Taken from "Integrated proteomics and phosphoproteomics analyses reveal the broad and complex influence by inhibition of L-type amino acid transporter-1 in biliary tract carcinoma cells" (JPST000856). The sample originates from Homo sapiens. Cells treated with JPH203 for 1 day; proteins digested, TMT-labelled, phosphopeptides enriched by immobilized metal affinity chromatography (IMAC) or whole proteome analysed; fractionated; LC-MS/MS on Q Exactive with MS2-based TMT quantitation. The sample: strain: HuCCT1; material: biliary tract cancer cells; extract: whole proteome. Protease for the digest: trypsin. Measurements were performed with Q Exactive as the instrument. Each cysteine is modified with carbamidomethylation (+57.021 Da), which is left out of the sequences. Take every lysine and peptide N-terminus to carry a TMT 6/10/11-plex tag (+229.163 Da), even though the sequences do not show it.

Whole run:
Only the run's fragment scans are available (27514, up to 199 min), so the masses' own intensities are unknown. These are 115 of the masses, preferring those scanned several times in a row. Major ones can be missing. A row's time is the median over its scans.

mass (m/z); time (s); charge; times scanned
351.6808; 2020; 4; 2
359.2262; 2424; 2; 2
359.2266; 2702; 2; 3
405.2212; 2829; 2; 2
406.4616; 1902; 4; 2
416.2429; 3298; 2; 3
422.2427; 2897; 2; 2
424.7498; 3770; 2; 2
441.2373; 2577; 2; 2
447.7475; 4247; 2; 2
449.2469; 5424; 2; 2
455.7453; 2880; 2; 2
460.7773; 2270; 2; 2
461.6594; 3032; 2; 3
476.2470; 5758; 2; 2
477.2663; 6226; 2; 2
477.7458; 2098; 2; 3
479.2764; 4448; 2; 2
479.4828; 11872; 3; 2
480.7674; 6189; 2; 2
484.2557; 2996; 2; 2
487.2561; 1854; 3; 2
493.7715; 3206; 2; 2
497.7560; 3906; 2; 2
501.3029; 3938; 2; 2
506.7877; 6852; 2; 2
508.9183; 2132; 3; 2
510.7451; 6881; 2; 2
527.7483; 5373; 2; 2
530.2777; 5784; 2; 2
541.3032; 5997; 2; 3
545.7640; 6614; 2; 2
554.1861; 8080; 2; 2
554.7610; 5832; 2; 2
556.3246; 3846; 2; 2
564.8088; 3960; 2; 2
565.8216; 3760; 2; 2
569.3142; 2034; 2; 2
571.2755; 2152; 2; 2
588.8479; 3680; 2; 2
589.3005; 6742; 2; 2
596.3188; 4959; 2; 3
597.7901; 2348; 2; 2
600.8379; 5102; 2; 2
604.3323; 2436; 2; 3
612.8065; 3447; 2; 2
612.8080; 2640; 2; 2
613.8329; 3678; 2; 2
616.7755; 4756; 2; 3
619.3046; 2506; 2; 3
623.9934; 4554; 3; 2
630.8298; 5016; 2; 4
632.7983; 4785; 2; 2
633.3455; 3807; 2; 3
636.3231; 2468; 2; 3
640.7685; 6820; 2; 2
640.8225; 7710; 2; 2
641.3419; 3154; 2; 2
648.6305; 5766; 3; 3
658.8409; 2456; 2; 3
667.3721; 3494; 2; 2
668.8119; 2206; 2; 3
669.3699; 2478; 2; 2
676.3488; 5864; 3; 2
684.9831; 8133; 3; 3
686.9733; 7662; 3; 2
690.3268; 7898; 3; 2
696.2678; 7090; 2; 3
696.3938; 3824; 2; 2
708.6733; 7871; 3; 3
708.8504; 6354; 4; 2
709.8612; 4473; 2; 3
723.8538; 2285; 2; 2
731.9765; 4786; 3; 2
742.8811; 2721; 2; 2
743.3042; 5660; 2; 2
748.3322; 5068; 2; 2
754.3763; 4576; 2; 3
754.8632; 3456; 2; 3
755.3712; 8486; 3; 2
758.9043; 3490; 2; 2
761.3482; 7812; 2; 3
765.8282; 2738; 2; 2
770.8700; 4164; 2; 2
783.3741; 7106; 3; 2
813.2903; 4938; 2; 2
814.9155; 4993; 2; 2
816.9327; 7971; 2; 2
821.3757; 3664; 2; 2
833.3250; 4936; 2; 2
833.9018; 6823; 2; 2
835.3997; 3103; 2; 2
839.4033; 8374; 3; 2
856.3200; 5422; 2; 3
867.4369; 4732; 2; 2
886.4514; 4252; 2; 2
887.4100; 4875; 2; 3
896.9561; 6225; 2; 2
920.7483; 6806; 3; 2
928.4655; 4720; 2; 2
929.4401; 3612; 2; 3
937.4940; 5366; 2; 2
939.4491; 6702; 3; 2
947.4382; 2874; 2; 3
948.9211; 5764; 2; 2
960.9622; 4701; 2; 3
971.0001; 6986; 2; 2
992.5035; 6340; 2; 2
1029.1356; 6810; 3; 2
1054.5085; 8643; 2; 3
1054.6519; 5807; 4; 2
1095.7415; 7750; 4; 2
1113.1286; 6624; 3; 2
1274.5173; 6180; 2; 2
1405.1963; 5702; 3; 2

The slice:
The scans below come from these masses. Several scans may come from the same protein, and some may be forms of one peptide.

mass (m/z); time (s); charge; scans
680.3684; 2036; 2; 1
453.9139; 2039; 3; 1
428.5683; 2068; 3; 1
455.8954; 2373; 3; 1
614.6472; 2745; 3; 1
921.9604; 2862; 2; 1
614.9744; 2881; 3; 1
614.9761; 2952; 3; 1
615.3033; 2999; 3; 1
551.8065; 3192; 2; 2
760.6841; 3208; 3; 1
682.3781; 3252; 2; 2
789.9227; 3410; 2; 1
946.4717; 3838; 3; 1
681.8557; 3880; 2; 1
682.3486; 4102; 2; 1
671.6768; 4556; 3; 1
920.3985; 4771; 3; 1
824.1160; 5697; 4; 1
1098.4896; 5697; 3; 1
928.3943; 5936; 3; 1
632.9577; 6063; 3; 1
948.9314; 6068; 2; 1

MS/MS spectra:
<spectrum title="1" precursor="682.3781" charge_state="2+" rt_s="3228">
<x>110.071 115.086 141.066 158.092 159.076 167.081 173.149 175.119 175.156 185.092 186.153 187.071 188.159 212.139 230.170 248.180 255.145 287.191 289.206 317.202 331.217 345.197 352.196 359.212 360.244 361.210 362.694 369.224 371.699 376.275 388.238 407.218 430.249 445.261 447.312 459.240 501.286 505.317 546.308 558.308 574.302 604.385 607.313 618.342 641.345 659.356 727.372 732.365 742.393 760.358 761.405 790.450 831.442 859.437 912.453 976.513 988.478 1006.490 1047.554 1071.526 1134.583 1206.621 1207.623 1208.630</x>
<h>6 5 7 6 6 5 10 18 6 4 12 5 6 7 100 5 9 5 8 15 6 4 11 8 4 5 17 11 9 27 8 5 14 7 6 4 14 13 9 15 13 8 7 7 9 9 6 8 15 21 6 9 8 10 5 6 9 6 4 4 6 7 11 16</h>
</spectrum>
Fragment matches: [(376.275, "y1 +K"), (505.317, "y2 +E"), (604.385, "y3 +V"), (790.450, "y5 +GE"), (976.513, "y7 +GE"), (1047.554, "y8 +A"), (317.202, "b1 +S"), (388.238, "b2 +A"), (445.261, "b3 +G"), (574.302, "b4 +E"), (859.437, "b7 +GEV"), (988.478, "b8 +E"), (289.206, "a1"), (360.244, "a2"), (546.308, "a4"), (230.170, "whole tag")]
Top candidate: SAGEGEVEK
ID confidence: firm
Source protein: Spliceosome-associated protein CWC27 homolog (CWC27, Q6UX04)
Another precursor seems to contribute: EAAGTTAAAGTGGATEQPPR/3 at m/z 681.68, with y1 175.119, y3 369.224, b2 430.249, b3 501.286, b4 558.308, b5 659.356, y6 727.372, b7 831.442, y9 912.453

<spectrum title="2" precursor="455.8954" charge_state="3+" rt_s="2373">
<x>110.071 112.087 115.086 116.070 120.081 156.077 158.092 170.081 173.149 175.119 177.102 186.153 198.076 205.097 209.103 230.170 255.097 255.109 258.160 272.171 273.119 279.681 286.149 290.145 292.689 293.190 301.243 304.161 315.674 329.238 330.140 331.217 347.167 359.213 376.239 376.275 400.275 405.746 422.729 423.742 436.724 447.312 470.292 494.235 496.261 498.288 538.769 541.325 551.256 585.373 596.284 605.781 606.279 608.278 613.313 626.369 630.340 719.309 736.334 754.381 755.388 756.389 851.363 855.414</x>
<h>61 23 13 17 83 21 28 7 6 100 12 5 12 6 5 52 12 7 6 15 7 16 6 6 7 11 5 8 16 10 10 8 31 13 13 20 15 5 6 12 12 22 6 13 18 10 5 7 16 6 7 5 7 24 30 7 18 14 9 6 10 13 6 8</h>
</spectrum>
Fragment matches: [(175.119, "y1 +R"), (290.145, "y2 +D"), (347.167, "y3 +G"), (494.235, "y4 +F"), (551.256, "y5 +G"), (608.278, "y6 +G"), (736.334, "y7 +Q"), (851.363, "y8 +D"), (359.213, "b1 +E"), (258.160, "b2^2+ +R"), (630.340, "b3 +D"), (315.674, "b3^2+"), (436.724, "b6^2+ +QGG"), (538.769, "b8^2+ +FG"), (596.284, "b9^2+ +D"), (158.092, "y1-NH3"), (273.119, "y2-NH3"), (330.140, "y3-NH3"), (719.309, "y7-NH3"), (498.288, "b2-NH3"), (613.313, "b3-NH3"), (855.414, "b6-NH3"), (331.217, "a1"), (177.102, "internal GF-CO"), (205.097, "internal GF"), (112.087, "immonium R-NH3"), (120.081, "immonium F"), (230.170, "whole tag")]
Top candidate: ERDQGGFGDR
ID confidence: firm
Source protein: Far upstream element-binding protein 2 (KHSRP, Q92945)

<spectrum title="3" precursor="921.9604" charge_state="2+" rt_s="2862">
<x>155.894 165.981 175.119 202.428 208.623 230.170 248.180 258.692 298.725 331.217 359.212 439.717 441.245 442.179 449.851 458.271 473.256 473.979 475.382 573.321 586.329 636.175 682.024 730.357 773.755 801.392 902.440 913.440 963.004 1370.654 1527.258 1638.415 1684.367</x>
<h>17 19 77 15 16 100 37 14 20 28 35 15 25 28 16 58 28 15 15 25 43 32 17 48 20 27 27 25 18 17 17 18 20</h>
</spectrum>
Fragment matches: [(175.119, "y1 +R"), (458.271, "y4 +PSV"), (586.329, "y5 +Q"), (1370.654, "y13"), (359.212, "b1 +E"), (473.256, "b2 +N"), (730.357, "b4 +QQ(+0.98)"), (801.392, "b5 +A"), (902.440, "b6 +T"), (441.245, "y4-NH3"), (331.217, "a1"), (573.321, "a3"), (913.440, "precursor-NH3^2+"), (230.170, "whole tag")]
Top candidate: ENQQ(+0.98)ATSGPNQPSVR
ID confidence: fair
Also possible: ENQ(+0.98)QATSGPNQPSVR (speculative)
Source protein: Y-box-binding protein 3 (YBX3, P16989)

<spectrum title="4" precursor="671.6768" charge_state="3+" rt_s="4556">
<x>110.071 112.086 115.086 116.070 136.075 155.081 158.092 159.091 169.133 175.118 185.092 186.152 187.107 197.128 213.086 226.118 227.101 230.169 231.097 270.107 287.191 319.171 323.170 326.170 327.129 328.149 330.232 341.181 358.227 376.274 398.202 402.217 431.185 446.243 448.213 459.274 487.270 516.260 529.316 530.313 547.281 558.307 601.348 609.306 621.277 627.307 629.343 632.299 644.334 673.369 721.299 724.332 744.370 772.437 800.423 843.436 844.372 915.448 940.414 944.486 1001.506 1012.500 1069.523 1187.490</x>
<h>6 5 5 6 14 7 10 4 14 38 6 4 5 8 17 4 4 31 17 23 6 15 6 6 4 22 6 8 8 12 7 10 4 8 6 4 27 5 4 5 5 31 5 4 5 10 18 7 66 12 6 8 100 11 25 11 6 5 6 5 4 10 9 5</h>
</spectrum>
Fragment matches: [(175.118, "y1 +R"), (319.171, "y3 +GS"), (448.213, "y4 +E"), (547.281, "y5 +V"), (644.334, "y6 +P"), (800.423, "y8 +GV"), (915.448, "y9 +D"), (1012.500, "y10 +P"), (1069.523, "y11 +G"), (287.191, "b1 +G"), (358.227, "b2 +A"), (487.270, "b3 +E"), (558.307, "b4 +A"), (629.343, "b5 +A"), (744.370, "b6 +N(+0.98)"), (843.436, "b7 +V"), (944.486, "b8 +T"), (1001.506, "b9 +G"), (158.092, "y1-NH3"), (431.185, "y4-NH3"), (627.307, "y6-NH3"), (330.232, "a2"), (459.274, "a3"), (530.313, "a4"), (601.348, "a5"), (155.081, "internal GP"), (169.133, "internal VP-CO"), (185.092, "internal PD-CO"), (197.128, "internal VP"), (213.086, "internal PD"), (270.107, "internal GPD"), (326.170, "internal PVE"), (327.129, "internal GPDG"), (112.086, "immonium R-NH3"), (230.169, "whole tag")]
Top candidate: GAEAAN(+0.98)VTGPDGVPVEGSR
ID confidence: firm
Source protein: Y-box-binding protein 3 (YBX3, P16989)

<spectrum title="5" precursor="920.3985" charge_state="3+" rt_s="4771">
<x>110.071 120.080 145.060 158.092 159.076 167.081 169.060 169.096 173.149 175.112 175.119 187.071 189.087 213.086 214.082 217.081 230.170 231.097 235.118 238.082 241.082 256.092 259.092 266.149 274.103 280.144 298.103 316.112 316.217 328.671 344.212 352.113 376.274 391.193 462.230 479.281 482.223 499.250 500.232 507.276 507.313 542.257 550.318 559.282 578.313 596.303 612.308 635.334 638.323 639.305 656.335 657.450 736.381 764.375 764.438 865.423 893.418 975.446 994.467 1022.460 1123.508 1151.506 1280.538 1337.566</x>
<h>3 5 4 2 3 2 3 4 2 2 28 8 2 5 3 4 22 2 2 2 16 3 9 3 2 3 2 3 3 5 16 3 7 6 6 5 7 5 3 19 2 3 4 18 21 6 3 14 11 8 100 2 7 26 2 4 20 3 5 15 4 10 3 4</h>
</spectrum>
Fragment matches: [(175.119, "y1 +R"), (391.193, "y3 +TD"), (462.230, "y4 +A"), (559.282, "y5 +P"), (280.144, "y5^2+"), (656.335, "y6 +P"), (328.671, "y6^2+"), (975.446, "y9 +GFD"), (344.212, "b1 +N"), (507.276, "b2 +Y"), (578.313, "b3 +A"), (635.334, "b4 +G"), (764.375, "b5 +E"), (893.418, "b6 +E"), (1022.460, "b7 +E"), (1151.506, "b8 +E"), (1280.538, "b9 +E"), (1337.566, "b10 +G"), (158.092, "y1-NH3"), (542.257, "y5-NH3"), (638.323, "y6-H2O"), (639.305, "y6-NH3"), (316.217, "a1"), (479.281, "a2"), (550.318, "a3"), (736.381, "a5"), (865.423, "a6"), (994.467, "a7"), (1123.508, "a8"), (145.060, "internal GS"), (159.076, "internal GE-CO"), (169.060, "internal GE-H2O"), (169.096, "internal PA"), (187.071, "internal GE"), (189.087, "internal SE-CO"), (213.086, "internal DP"), (217.081, "internal SE"), (231.097, "internal EE-CO"), (241.082, "internal EE-H2O"), (256.092, "internal EGS-H2O"), (259.092, "internal EE"), (266.149, "internal PPA"), (274.103, "internal EGS"), (298.103, "internal GEE-H2O"), (316.112, "internal GEE"), (482.223, "internal PPATD"), (120.080, "immonium F"), (230.170, "whole tag")]
Top candidate: NYAGEEEEEGSGSSEGFDPPATDR
ID confidence: firm
Source protein: Y-box-binding protein 3 (YBX3, P16989)

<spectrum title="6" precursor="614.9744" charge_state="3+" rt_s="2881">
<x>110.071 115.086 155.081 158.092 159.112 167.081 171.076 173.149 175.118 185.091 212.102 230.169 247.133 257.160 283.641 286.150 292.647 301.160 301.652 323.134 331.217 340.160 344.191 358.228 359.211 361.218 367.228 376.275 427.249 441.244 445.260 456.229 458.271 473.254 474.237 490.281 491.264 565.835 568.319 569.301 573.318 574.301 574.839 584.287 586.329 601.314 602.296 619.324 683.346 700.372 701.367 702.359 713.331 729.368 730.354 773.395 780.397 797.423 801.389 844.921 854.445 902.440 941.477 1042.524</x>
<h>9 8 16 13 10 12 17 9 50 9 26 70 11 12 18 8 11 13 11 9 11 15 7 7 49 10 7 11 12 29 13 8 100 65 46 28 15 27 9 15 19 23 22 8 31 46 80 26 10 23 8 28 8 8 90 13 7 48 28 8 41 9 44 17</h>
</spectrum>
Fragment matches: [(175.118, "y1 +R"), (361.218, "y3 +SV"), (458.271, "y4 +P"), (586.329, "y5 +Q"), (700.372, "y6 +N"), (797.423, "y7 +P"), (854.445, "y8 +G"), (941.477, "y9 +S"), (1042.524, "y10 +T"), (359.211, "b1 +E"), (474.237, "b2 +N(+0.98)"), (602.296, "b3 +Q"), (730.354, "b4 +Q"), (801.389, "b5 +A"), (902.440, "b6 +T"), (158.092, "y1-NH3"), (257.160, "y2-NH3"), (344.191, "y3-NH3"), (441.244, "y4-NH3"), (568.319, "y5-H2O"), (569.301, "y5-NH3"), (683.346, "y6-NH3"), (780.397, "y7-NH3"), (456.229, "b2-H2O"), (584.287, "b3-H2O"), (713.331, "b4-NH3"), (331.217, "a1"), (574.301, "a3"), (702.359, "a4"), (773.395, "a5"), (155.081, "internal GP"), (167.081, "internal PS-H2O"), (185.091, "internal PS"), (212.102, "internal PN"), (340.160, "internal PNQ"), (230.169, "whole tag")]
Top candidate: EN(+0.98)QQATSGPNQPSVR
ID confidence: tentative
Also possible: ENQQ(+0.98)ATSGPNQPSVR (speculative); ENQ(+0.98)QATSGPNQPSVR (speculative)
Source protein: Y-box-binding protein 3 (YBX3, P16989)

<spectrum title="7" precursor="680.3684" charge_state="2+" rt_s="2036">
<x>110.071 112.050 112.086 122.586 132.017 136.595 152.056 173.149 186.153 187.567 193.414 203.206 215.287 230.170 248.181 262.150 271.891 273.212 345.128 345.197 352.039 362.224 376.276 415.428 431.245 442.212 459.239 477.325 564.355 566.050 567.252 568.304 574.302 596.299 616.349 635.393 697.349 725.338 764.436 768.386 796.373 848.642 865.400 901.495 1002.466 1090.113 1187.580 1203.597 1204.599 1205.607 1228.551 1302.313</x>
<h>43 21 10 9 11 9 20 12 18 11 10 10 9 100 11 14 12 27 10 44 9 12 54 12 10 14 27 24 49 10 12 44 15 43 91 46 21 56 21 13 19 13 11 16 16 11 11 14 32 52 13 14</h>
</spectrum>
Fragment matches: [(376.276, "y1 +K"), (477.325, "y2 +T"), (564.355, "y3 +S"), (635.393, "y4 +A"), (764.436, "y5 +E"), (901.495, "y6 +H"), (345.197, "b1 +D"), (459.239, "b2 +N"), (596.299, "b3 +H"), (725.338, "b4 +E"), (796.373, "b5 +A"), (442.212, "b6^2+ +S"), (865.400, "b6-H2O"), (431.245, "a2"), (568.304, "a3"), (697.349, "a4"), (768.386, "a5"), (110.071, "immonium H"), (230.170, "whole tag")]
Top candidate: DNHEASTK
ID confidence: firm
Source protein: PC4 and SFRS1-interacting protein (PSIP1, O75475)

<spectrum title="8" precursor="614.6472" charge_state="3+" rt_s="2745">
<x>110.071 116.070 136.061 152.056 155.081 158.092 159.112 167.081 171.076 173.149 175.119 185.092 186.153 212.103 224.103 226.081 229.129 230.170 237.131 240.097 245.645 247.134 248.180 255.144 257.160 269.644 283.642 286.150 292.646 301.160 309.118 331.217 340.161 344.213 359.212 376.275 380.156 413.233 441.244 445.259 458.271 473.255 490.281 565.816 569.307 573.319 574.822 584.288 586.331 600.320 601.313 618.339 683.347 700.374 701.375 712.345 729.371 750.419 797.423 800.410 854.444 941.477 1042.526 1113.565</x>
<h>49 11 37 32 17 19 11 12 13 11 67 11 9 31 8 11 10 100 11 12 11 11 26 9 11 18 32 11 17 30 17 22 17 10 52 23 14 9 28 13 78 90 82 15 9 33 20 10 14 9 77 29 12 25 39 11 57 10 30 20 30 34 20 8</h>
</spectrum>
Fragment matches: [(175.119, "y1 +R"), (458.271, "y4 +PSV"), (586.331, "y5 +Q"), (700.374, "y6 +N"), (797.423, "y7 +P"), (854.444, "y8 +G"), (941.477, "y9 +S"), (1042.526, "y10 +T"), (1113.565, "y11 +A"), (359.212, "b1 +E"), (473.255, "b2 +N"), (601.313, "b3 +Q"), (729.371, "b4 +Q"), (800.410, "b5 +A"), (158.092, "y1-NH3"), (257.160, "y2-NH3"), (441.244, "y4-NH3"), (569.307, "y5-NH3"), (683.347, "y6-NH3"), (584.288, "b3-NH3"), (712.345, "b4-NH3"), (331.217, "a1"), (445.259, "a2"), (573.319, "a3"), (701.375, "a4"), (155.081, "internal GP"), (167.081, "internal PS-H2O"), (185.092, "internal PS"), (212.103, "internal PN"), (340.161, "internal PNQ"), (230.170, "whole tag")]
Top candidate: ENQQATSGPNQPSVR
ID confidence: firm
Source protein: Y-box-binding protein 3 (YBX3, P16989)

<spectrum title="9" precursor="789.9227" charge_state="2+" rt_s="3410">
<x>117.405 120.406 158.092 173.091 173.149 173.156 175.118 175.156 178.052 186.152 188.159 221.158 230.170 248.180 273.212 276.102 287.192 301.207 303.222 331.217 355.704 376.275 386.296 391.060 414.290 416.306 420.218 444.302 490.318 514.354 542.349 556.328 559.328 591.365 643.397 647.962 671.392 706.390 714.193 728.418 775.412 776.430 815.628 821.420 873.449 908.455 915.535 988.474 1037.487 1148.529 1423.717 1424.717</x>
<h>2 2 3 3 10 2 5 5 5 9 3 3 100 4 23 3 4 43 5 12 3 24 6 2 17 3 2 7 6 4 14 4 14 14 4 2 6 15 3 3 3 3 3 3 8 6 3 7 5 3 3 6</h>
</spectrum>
Fragment matches: [(376.275, "y1 +K"), (490.318, "y2 +N"), (591.365, "y3 +T"), (706.390, "y4 +D"), (821.420, "y5 +N(+0.98)"), (908.455, "y6 +S"), (1037.487, "y7 +E"), (301.207, "b1 +A"), (414.290, "b2 +I"), (542.349, "b3 +Q"), (671.392, "b4 +E"), (873.449, "b6 +SN(+0.98)"), (988.474, "b7 +D"), (1148.529, "y8-NH3"), (273.212, "a1"), (386.296, "a2"), (514.354, "a3"), (643.397, "a4"), (230.170, "whole tag")]
Top candidate: AIQESN(+0.98)DTNK
ID confidence: firm
Source protein: UPF0729 protein C18orf32 (C18orf32, Q8TCD1)

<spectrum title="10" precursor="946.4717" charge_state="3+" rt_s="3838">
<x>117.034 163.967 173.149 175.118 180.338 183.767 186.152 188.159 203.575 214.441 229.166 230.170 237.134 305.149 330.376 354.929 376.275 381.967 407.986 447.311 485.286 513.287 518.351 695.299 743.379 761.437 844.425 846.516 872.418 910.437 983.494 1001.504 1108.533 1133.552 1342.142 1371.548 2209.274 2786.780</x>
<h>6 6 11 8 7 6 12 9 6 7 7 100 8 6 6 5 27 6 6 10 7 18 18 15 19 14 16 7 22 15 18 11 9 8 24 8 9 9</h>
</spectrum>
Fragment matches: [(376.275, "y1 +K"), (447.311, "y2 +A"), (518.351, "y3 +A"), (761.437, "y6 +GGE"), (1133.552, "y9 +DQE"), (983.494, "y16^2+"), (513.287, "b3 +PGE"), (743.379, "b5 +TE"), (872.418, "b6 +E"), (910.437, "b14^2+"), (1001.504, "y8-NH3"), (485.286, "a3"), (844.425, "a6"), (695.299, "internal PPEQQD"), (230.170, "whole tag")]
Top candidate: PGETEEPRPPEQQDQEGGEAAK
ID confidence: good
Source protein: E3 ubiquitin-protein ligase ZFP91 (ZFP91, Q96JP5)

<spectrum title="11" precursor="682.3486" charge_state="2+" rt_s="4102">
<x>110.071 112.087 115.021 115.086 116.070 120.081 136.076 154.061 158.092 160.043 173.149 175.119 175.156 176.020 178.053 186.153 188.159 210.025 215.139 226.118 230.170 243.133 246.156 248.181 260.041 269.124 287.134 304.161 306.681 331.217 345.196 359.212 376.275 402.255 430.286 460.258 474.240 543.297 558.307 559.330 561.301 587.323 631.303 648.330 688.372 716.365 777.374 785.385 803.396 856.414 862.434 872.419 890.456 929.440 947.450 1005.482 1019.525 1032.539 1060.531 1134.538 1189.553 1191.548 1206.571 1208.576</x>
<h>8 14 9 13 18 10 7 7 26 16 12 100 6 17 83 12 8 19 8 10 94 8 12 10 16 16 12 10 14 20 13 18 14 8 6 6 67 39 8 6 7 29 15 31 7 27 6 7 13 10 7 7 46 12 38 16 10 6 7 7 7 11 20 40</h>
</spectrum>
Fragment matches: [(175.119, "y1 +R"), (304.161, "y2 +Q(+0.98)"), (561.301, "y5 +SGL"), (648.330, "y6 +S"), (777.374, "y7 +E"), (890.456, "y8 +L"), (1005.482, "y9 +D"), (359.212, "b1 +E"), (474.240, "b2 +D"), (587.323, "b3 +L"), (716.365, "b4 +E"), (803.396, "b5 +S"), (947.450, "b7 +SG"), (1060.531, "b8 +L"), (158.092, "y1-NH3"), (287.134, "y2-NH3"), (631.303, "y6-NH3"), (785.385, "b5-H2O"), (872.419, "b6-H2O"), (929.440, "b7-H2O"), (331.217, "a1"), (559.330, "a3"), (688.372, "a4"), (1032.539, "a8"), (215.139, "internal LE-CO"), (243.133, "internal LE"), (112.087, "immonium R-NH3"), (230.170, "whole tag")]
Top candidate: EDLESSGLQ(+0.98)R
ID confidence: firm
Source protein: Jupiter microtubule associated homolog 1 (JPT1, Q9UK76)

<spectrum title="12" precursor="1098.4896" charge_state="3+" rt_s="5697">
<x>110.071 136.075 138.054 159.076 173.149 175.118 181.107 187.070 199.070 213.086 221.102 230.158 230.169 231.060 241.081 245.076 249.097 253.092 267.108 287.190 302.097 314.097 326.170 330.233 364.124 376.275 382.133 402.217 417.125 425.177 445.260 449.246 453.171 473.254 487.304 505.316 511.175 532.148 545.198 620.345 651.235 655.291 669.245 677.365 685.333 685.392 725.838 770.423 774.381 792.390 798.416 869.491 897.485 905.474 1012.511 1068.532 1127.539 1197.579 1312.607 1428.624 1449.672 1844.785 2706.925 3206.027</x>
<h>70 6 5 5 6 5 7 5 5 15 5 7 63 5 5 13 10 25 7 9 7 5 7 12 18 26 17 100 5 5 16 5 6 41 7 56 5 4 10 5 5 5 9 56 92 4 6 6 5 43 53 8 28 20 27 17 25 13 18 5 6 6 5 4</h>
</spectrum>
Fragment matches: [(376.275, "y1 +K"), (505.316, "y2 +E"), (620.345, "y3 +D"), (677.365, "y4 +G"), (792.390, "y5 +D"), (905.474, "y6 +I"), (1068.532, "y7 +Y"), (1197.579, "y8 +E"), (1312.607, "y9 +D"), (1449.672, "y10 +H"), (287.190, "b1 +G"), (402.217, "b2 +D"), (473.254, "b3 +A"), (685.333, "b5 +PD"), (798.416, "b6 +L"), (897.485, "b7 +V"), (1012.511, "b8 +D"), (1127.539, "b9 +D"), (1428.624, "b12 +GED"), (1844.785, "b16"), (487.304, "y2-H2O"), (774.381, "y5-H2O"), (445.260, "a3"), (770.423, "a6"), (869.491, "a7"), (159.076, "internal SA"), (187.070, "internal DA"), (213.086, "internal PD"), (231.060, "internal DD"), (245.076, "internal ED"), (249.097, "internal EH-H2O"), (253.092, "internal HD"), (267.108, "internal EH"), (302.097, "internal DGE"), (326.170, "internal PDL"), (364.124, "internal EHD-H2O"), (382.133, "internal EHD"), (417.125, "internal DDGE"), (425.177, "internal SAEH"), (453.171, "internal AEHD"), (511.175, "internal EHDE"), (545.198, "internal HDEY"), (655.291, "internal PDLVDD"), (110.071, "immonium H"), (136.075, "immonium Y"), (230.169, "whole tag")]
Top candidate: GDAPDLVDDGEDESAEHDEYIDGDEK
ID confidence: firm
Source protein: Spliceosome-associated protein CWC27 homolog (CWC27, Q6UX04)

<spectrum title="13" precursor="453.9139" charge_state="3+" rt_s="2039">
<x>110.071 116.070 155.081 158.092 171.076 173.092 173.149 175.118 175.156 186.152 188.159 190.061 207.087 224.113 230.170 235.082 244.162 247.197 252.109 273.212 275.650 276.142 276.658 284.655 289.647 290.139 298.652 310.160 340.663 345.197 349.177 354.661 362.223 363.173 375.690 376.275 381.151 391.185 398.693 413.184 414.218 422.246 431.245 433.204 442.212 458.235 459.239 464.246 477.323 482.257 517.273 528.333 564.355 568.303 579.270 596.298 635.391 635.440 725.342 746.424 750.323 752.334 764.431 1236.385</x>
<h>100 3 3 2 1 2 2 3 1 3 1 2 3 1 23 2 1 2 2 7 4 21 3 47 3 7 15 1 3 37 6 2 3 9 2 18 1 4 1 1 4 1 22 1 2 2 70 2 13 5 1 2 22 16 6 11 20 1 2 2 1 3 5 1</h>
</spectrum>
Same neutral mass as scan 7, in a different charge state and at about the same time. Shared peaks include that scan's b3, b4, b6^2+, y1, y2, y3, y4 and y5.
Fragment matches: [(376.275, "y1 +K"), (477.323, "y2 +T"), (564.355, "y3 +S"), (635.391, "y4 +A"), (764.431, "y5 +E"), (345.197, "b1 +D"), (459.239, "b2 +N"), (596.298, "b3 +H"), (298.652, "b3^2+"), (725.342, "b4 +E"), (363.173, "b4^2+"), (398.693, "b5^2+ +A"), (442.212, "b6^2+ +S"), (746.424, "y5-H2O"), (579.270, "b3-NH3"), (289.647, "b3-H2O^2+"), (290.139, "b3-NH3^2+"), (354.661, "b4-NH3^2+"), (433.204, "b6-H2O^2+"), (431.245, "a2"), (568.303, "a3"), (224.113, "internal NH-CO"), (252.109, "internal NH"), (381.151, "internal NHE"), (110.071, "immonium H"), (230.170, "whole tag")]
Top candidate: DNHEASTK
ID confidence: firm
Source protein: PC4 and SFRS1-interacting protein (PSIP1, O75475)

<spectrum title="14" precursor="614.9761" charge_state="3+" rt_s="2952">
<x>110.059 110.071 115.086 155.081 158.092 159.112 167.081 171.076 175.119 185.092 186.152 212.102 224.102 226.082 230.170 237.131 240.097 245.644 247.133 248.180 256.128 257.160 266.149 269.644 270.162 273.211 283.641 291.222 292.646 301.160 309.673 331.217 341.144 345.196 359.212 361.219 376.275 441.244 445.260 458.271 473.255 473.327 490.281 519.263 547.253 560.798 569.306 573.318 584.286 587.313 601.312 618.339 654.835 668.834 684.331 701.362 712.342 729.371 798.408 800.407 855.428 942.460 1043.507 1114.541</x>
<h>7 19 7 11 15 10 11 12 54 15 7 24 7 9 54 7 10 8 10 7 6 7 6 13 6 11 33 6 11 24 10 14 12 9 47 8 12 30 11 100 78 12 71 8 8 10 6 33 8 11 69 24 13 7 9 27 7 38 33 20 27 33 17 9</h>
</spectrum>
Relative to scan 8, the neutral mass is about 0.99 Da heavier. The peaks in common include that scan's b1, b2, b3, b4, b5, y1 and y4. Shifted by that mass: that scan's y5 to 587.313, y6 to 701.362, y7 to 798.408, y8 to 855.428, y9 to 942.460.
Fragment matches: [(175.119, "y1 +R"), (361.219, "y3 +SV"), (458.271, "y4 +P"), (587.313, "y5 +Q(+0.98)"), (701.362, "y6 +N"), (798.408, "y7 +P"), (855.428, "y8 +G"), (942.460, "y9 +S"), (1043.507, "y10 +T"), (1114.541, "y11 +A"), (359.212, "b1 +E"), (473.255, "b2 +N"), (601.312, "b3 +Q"), (729.371, "b4 +Q"), (800.407, "b5 +A"), (158.092, "y1-NH3"), (257.160, "y2-NH3"), (441.244, "y4-NH3"), (569.306, "y5-H2O"), (684.331, "y6-NH3"), (584.286, "b3-NH3"), (712.342, "b4-NH3"), (331.217, "a1"), (445.260, "a2"), (573.318, "a3"), (155.081, "internal GP"), (167.081, "internal PS-H2O"), (185.092, "internal PS"), (212.102, "internal PN"), (341.144, "internal PNQ(+0.98)"), (230.170, "whole tag")]
Top candidate: ENQQATSGPNQ(+0.98)PSVR
ID confidence: good
Also possible: ENQQATSGPN(+0.98)QPSVR (speculative)
Source protein: Y-box-binding protein 3 (YBX3, P16989)

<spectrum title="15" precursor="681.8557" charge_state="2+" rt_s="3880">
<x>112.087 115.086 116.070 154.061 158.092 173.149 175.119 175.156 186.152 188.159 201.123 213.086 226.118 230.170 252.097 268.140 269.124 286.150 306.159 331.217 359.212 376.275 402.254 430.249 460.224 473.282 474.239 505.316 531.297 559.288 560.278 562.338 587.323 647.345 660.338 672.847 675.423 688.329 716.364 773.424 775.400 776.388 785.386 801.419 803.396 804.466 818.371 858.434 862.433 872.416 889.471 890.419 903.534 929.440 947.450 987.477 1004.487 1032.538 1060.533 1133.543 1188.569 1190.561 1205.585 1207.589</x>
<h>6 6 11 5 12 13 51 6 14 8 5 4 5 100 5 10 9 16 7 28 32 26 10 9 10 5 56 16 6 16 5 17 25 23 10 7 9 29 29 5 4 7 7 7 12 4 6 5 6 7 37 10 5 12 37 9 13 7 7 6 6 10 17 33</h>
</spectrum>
Compared with scan 11, the neutral mass is about 0.99 Da lighter. The peaks in common include scan 11's b1, b2, b3, b4, b5, b7, b8 and y1. Shifted by that mass: scan 11's y6 to 647.345, y7 to 776.388, y8 to 889.471.
Fragment matches: [(175.119, "y1 +R"), (473.282, "y4 +GLQ"), (647.345, "y6 +SS"), (776.388, "y7 +E"), (889.471, "y8 +L"), (359.212, "b1 +E"), (474.239, "b2 +D"), (587.323, "b3 +L"), (716.364, "b4 +E"), (803.396, "b5 +S"), (947.450, "b7 +SG"), (1060.533, "b8 +L"), (158.092, "y1-NH3"), (286.150, "y2-NH3"), (987.477, "y9-NH3"), (785.386, "b5-H2O"), (872.416, "b6-H2O"), (929.440, "b7-H2O"), (331.217, "a1"), (775.400, "a5"), (1032.538, "a8"), (672.847, "precursor-H2O^2+"), (112.087, "immonium R-NH3"), (230.170, "whole tag")]
Top candidate: EDLESSGLQR
ID confidence: firm
Source protein: Jupiter microtubule associated homolog 1 (JPT1, Q9UK76)

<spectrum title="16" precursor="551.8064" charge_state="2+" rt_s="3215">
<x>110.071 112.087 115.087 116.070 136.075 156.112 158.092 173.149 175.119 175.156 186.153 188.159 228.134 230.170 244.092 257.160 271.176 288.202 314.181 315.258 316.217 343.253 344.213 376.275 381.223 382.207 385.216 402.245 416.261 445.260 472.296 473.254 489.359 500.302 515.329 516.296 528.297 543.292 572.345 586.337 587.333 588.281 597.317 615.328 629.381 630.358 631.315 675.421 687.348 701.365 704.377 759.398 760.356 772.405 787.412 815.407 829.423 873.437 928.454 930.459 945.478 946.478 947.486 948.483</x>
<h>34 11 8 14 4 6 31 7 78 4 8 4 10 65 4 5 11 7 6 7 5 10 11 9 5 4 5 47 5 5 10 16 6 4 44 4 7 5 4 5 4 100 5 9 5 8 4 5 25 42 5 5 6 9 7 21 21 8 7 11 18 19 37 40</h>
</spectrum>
Fragment matches: [(175.119, "y1 +R"), (402.245, "y4 +AGV"), (631.315, "y6 +ND"), (760.356, "y7 +Q(+0.98)"), (343.253, "b1 +I"), (472.296, "b2 +Q(+0.98)"), (586.337, "b3 +N"), (701.365, "b4 +D"), (772.405, "b5 +A"), (829.423, "b6 +G"), (158.092, "y1-NH3"), (257.160, "y2-NH3"), (314.181, "y3-NH3"), (385.216, "y4-NH3"), (315.258, "a1"), (543.292, "precursor-NH3^2+"), (228.134, "internal AGV"), (244.092, "internal DAG"), (112.087, "immonium R-NH3"), (230.170, "whole tag")]
Top candidate: IQ(+0.98)NDAGVR
ID confidence: good
Source protein: Far upstream element-binding protein 2 (KHSRP, Q92945) (or a close relative)
Another precursor seems to contribute: NEDVQLR/2 at m/z 551.81, with y2 288.202, y3 416.261, b2 473.254, y4 515.329, b3 588.281, y5 630.358, b4 687.348, y6 759.398, b5 815.407

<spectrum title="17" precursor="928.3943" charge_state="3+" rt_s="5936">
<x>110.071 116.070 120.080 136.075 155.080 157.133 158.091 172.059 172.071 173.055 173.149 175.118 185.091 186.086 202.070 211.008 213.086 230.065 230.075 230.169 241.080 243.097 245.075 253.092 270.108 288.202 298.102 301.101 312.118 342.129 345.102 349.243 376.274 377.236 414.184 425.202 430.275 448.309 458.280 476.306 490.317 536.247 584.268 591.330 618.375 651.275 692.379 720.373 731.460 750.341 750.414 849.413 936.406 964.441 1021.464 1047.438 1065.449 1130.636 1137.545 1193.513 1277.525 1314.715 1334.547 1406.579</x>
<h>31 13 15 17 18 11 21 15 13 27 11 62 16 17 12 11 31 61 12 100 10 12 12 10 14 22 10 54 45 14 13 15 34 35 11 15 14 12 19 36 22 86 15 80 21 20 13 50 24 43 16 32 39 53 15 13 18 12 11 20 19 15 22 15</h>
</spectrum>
Fragment matches: none made
Top candidate: no reliable match

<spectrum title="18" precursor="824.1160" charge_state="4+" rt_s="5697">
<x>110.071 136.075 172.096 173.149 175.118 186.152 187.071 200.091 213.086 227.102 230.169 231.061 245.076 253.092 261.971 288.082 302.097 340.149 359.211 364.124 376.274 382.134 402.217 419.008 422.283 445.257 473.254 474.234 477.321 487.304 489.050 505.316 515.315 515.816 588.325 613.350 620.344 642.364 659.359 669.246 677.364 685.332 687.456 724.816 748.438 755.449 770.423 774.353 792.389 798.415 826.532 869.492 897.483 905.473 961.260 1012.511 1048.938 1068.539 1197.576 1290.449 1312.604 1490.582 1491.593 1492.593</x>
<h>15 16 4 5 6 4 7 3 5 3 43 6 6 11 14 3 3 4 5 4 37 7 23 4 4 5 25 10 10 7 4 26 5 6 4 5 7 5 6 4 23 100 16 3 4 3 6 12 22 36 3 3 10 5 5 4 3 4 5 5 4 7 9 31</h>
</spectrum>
The same neutral mass as scan 12, at another charge and at about the same time. Recurring here: scan 12's y2, y3, y4, y5, y6, y7, y8 and y9.
Fragment matches: [(376.274, "y1 +K"), (505.316, "y2 +E"), (620.344, "y3 +D"), (677.364, "y4 +G"), (792.389, "y5 +D"), (905.473, "y6 +I"), (1068.539, "y7 +Y"), (1197.576, "y8 +E"), (1312.604, "y9 +D"), (402.217, "b2 +GD"), (473.254, "b3 +A"), (685.332, "b5 +PD"), (798.415, "b6 +L"), (897.483, "b7 +V"), (1012.511, "b8 +D"), (1048.938, "b18^2+"), (487.304, "y2-H2O"), (659.359, "y4-H2O"), (445.257, "a3"), (770.423, "a6"), (869.492, "a7"), (187.071, "internal DA"), (213.086, "internal PD"), (231.061, "internal DD"), (245.076, "internal ED"), (253.092, "internal HD"), (288.082, "internal DDG"), (302.097, "internal DGE"), (364.124, "internal EHD-H2O"), (382.134, "internal EHD"), (110.071, "immonium H"), (136.075, "immonium Y"), (230.169, "whole tag")]
Top candidate: GDAPDLVDDGEDESAEHDEYIDGDEK
ID confidence: firm
Source protein: Spliceosome-associated protein CWC27 homolog (CWC27, Q6UX04)

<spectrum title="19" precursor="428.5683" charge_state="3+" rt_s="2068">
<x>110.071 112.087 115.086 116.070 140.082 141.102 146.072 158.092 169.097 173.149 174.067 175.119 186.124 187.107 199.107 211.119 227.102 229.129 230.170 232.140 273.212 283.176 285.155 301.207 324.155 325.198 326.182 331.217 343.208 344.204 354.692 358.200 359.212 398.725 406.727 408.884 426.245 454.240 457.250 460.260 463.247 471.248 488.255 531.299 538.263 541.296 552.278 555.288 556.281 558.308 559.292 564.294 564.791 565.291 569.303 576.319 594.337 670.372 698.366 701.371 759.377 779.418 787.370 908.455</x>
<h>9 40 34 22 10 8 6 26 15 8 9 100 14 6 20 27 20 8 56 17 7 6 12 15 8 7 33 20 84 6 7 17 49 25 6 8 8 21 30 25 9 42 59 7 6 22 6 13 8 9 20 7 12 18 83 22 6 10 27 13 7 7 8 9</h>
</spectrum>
Fragment matches: [(175.119, "y1 +R"), (343.208, "y3 +PA"), (569.303, "y5 +PE"), (285.155, "y5^2+"), (398.725, "y7^2+ +AR"), (463.247, "y8^2+ +E"), (359.212, "b1 +Q(+0.98)"), (488.255, "b2 +E"), (559.292, "b3 +A"), (358.200, "b4^2+ +R"), (406.727, "b5^2+ +P"), (471.248, "b6^2+ +E"), (555.288, "b8^2+ +PA"), (158.092, "y1-NH3"), (229.129, "y2-NH3"), (325.198, "y3-H2O"), (326.182, "y3-NH3"), (454.240, "y4-H2O"), (552.278, "y5-NH3"), (354.692, "y6-NH3^2+"), (779.418, "y7-NH3"), (908.455, "y8-NH3"), (698.366, "b4-NH3"), (331.217, "a1"), (460.260, "a2"), (531.299, "a3"), (141.102, "internal PA-CO"), (169.097, "internal PA"), (199.107, "internal PE-CO"), (227.102, "internal PE"), (324.155, "internal PEP"), (112.087, "immonium R-NH3"), (230.170, "whole tag")]
Top candidate: Q(+0.98)EARPEPAR
ID confidence: firm
Source protein: Double-stranded RNA-specific adenosine deaminase (ADAR, P55265)

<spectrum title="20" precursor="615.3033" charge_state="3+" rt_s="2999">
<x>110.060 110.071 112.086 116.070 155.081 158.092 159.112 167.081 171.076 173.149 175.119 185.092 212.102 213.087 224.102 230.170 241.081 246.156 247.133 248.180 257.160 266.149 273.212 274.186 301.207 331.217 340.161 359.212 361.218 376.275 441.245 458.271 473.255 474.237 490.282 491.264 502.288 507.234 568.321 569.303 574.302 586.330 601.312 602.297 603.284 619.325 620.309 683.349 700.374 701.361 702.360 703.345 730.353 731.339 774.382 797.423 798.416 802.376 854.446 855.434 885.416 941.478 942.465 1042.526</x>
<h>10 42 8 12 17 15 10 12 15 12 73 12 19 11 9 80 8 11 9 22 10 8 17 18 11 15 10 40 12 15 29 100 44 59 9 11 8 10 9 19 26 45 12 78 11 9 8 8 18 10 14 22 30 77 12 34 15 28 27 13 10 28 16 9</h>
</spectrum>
Fragment matches: [(175.119, "y1 +R"), (274.186, "y2 +V"), (361.218, "y3 +S"), (458.271, "y4 +P"), (586.330, "y5 +Q"), (700.374, "y6 +N"), (797.423, "y7 +P"), (854.446, "y8 +G"), (941.478, "y9 +S"), (1042.526, "y10 +T"), (359.212, "b1 +E"), (474.237, "b2 +N(+0.98)"), (602.297, "b3 +Q"), (731.339, "b4 +Q(+0.98)"), (802.376, "b5 +A"), (158.092, "y1-NH3"), (257.160, "y2-NH3"), (441.245, "y4-NH3"), (568.321, "y5-H2O"), (569.303, "y5-NH3"), (683.349, "y6-NH3"), (885.416, "b6-H2O"), (331.217, "a1"), (574.302, "a3"), (703.345, "a4"), (774.382, "a5"), (155.081, "internal GP"), (167.081, "internal PS-H2O"), (185.092, "internal PS"), (212.102, "internal PN"), (340.161, "internal PNQ"), (112.086, "immonium R-NH3"), (230.170, "whole tag")]
Top candidate: EN(+0.98)QQ(+0.98)ATSGPNQPSVR
ID confidence: tentative
Also possible: ENQ(+0.98)Q(+0.98)ATSGPNQPSVR (tentative); EN(+0.98)Q(+0.98)QATSGPNQPSVR (speculative)
Source protein: Y-box-binding protein 3 (YBX3, P16989)

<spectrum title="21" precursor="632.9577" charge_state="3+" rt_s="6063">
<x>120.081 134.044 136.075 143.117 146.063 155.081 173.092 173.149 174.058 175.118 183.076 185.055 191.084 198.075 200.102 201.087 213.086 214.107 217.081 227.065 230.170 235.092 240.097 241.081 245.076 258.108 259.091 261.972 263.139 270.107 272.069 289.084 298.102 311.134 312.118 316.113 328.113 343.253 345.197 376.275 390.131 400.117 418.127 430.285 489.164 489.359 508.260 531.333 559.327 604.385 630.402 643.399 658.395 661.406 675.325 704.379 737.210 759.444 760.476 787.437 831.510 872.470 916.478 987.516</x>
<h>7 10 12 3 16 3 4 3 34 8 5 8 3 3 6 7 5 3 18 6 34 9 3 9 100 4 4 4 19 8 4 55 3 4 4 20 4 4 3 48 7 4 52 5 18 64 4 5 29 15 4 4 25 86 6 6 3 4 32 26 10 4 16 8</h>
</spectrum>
Fragment matches: [(134.044, "y1 +D"), (235.092, "y2 +T"), (343.253, "b1 +L"), (430.285, "b2 +S"), (559.327, "b3 +E"), (658.395, "b4 +V"), (787.437, "b5 +E"), (916.478, "b6 +E"), (987.516, "b7 +A"), (217.081, "y2-H2O"), (531.333, "a3"), (630.402, "a4"), (759.444, "a5"), (230.170, "whole tag")]
Top candidate: LSEVEEAQEASMETD
ID confidence: firm
Source protein: THO complex subunit 7 (THOC7, Q6I9Y2)

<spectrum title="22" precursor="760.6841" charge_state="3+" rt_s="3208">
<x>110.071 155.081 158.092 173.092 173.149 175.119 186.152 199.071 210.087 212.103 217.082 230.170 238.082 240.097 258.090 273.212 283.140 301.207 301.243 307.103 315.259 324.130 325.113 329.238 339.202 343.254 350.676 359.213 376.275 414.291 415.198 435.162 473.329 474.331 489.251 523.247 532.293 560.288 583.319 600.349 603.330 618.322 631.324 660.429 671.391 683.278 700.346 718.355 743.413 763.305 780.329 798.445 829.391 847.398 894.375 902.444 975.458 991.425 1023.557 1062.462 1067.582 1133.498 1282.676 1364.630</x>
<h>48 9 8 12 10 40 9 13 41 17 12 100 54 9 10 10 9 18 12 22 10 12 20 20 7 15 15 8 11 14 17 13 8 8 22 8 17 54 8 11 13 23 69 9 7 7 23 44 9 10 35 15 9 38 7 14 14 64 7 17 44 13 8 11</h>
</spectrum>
Fragment matches: [(175.119, "y1 +R"), (523.247, "y5"), (683.278, "y6 +C"), (780.329, "y7 +P"), (894.375, "y8 +N"), (991.425, "y9 +P"), (1062.462, "y10 +A"), (1133.498, "y11 +A"), (489.251, "b3 +DSG"), (560.288, "b4 +A"), (631.324, "b5 +A"), (718.355, "b6 +S"), (847.398, "b7 +E"), (975.458, "b8 +Q"), (158.092, "y1-NH3"), (763.305, "y7-NH3"), (700.346, "b6-H2O"), (829.391, "b7-H2O"), (532.293, "a4"), (603.330, "a5"), (283.140, "internal APN"), (230.170, "whole tag")]
Top candidate: DSGAASEQATAAPNPCSSSSR
ID confidence: firm
Source protein: Lipase maturation factor 2 (LMF2, Q9BU23)

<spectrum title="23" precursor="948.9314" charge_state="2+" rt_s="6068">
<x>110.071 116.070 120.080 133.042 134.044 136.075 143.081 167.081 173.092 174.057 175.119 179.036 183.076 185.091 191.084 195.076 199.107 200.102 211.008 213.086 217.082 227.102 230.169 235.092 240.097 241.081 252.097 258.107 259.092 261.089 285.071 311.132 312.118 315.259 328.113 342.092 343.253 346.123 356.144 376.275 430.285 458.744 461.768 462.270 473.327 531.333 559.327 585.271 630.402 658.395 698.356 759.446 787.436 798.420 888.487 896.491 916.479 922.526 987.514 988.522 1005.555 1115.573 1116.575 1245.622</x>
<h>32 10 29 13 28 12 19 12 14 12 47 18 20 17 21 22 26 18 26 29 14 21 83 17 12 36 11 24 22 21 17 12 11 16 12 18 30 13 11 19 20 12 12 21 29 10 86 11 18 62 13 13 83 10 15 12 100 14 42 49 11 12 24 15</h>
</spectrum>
Same neutral mass as scan 21, at another charge and at about the same time. Recurring here: scan 21's b2, b3, b4, b5, b6, b7, y1 and y2.
Fragment matches: [(134.044, "y1 +D"), (235.092, "y2 +T"), (343.253, "b1 +L"), (430.285, "b2 +S"), (559.327, "b3 +E"), (658.395, "b4 +V"), (787.436, "b5 +E"), (916.479, "b6 +E"), (987.514, "b7 +A"), (1115.573, "b8 +Q"), (217.082, "y2-H2O"), (346.123, "y3-H2O"), (315.259, "a1"), (531.333, "a3"), (630.402, "a4"), (759.446, "a5"), (888.487, "a6"), (230.169, "whole tag"), (988.522, "b7 isotope")]
Top candidate: LSEVEEAQEASMETD
ID confidence: firm
Source protein: THO complex subunit 7 (THOC7, Q6I9Y2)

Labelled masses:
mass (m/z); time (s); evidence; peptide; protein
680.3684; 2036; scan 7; DNHEASTK; PSIP1
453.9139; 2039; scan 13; DNHEASTK; PSIP1
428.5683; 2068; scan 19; Q(+0.98)EARPEPAR; ADAR
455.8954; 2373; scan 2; ERDQGGFGDR; KHSRP
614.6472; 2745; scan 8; ENQQATSGPNQPSVR; YBX3
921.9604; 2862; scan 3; ENQQ(+0.98)ATSGPNQPSVR (site uncertain); YBX3
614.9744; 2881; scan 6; EN(+0.98)QQATSGPNQPSVR (site uncertain); YBX3
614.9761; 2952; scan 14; ENQQATSGPNQ(+0.98)PSVR (site uncertain); YBX3
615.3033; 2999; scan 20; EN(+0.98)QQ(+0.98)ATSGPNQPSVR (site uncertain); YBX3
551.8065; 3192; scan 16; IQ(+0.98)NDAGVR; KHSRP (or a close relative)
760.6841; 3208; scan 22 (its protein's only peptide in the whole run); DSGAASEQATAAPNPCSSSSR; LMF2 (rests on one peptide)
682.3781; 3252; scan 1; SAGEGEVEK; CWC27
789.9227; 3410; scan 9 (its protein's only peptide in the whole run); AIQESN(+0.98)DTNK; C18orf32 (rests on one peptide)
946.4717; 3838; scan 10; PGETEEPRPPEQQDQEGGEAAK; ZFP91
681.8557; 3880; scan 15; EDLESSGLQR; JPT1
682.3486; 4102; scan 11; EDLESSGLQ(+0.98)R; JPT1
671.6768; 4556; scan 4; GAEAAN(+0.98)VTGPDGVPVEGSR; YBX3
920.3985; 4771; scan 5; NYAGEEEEEGSGSSEGFDPPATDR; YBX3
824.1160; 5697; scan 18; GDAPDLVDDGEDESAEHDEYIDGDEK; CWC27
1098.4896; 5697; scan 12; GDAPDLVDDGEDESAEHDEYIDGDEK; CWC27
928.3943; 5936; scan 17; unlabelled; -
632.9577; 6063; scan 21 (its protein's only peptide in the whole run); LSEVEEAQEASMETD; THOC7 (rests on one peptide)
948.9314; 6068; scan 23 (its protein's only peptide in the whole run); LSEVEEAQEASMETD; THOC7 (rests on one peptide)

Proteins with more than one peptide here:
- Scans 1, 12 and 18: 2 peptides of Spliceosome-associated protein CWC27 homolog (CWC27, Q6UX04). These scans cover residues 253-278 and 299-307 of its 472 residues.
- Scans 2 and 16: 2 peptides of Far upstream element-binding protein 2 (KHSRP, Q92945). These scans cover residues 305-314 and 348-355 of its 711 residues. 1 of the peptides could also come from a close relative.
- Scans 3, 4, 5, 6, 8, 14 and 20: 3 peptides of Y-box-binding protein 3 (YBX3, P16989). These scans cover residues 151-169, 191-214 and 312-326 of its 372 residues.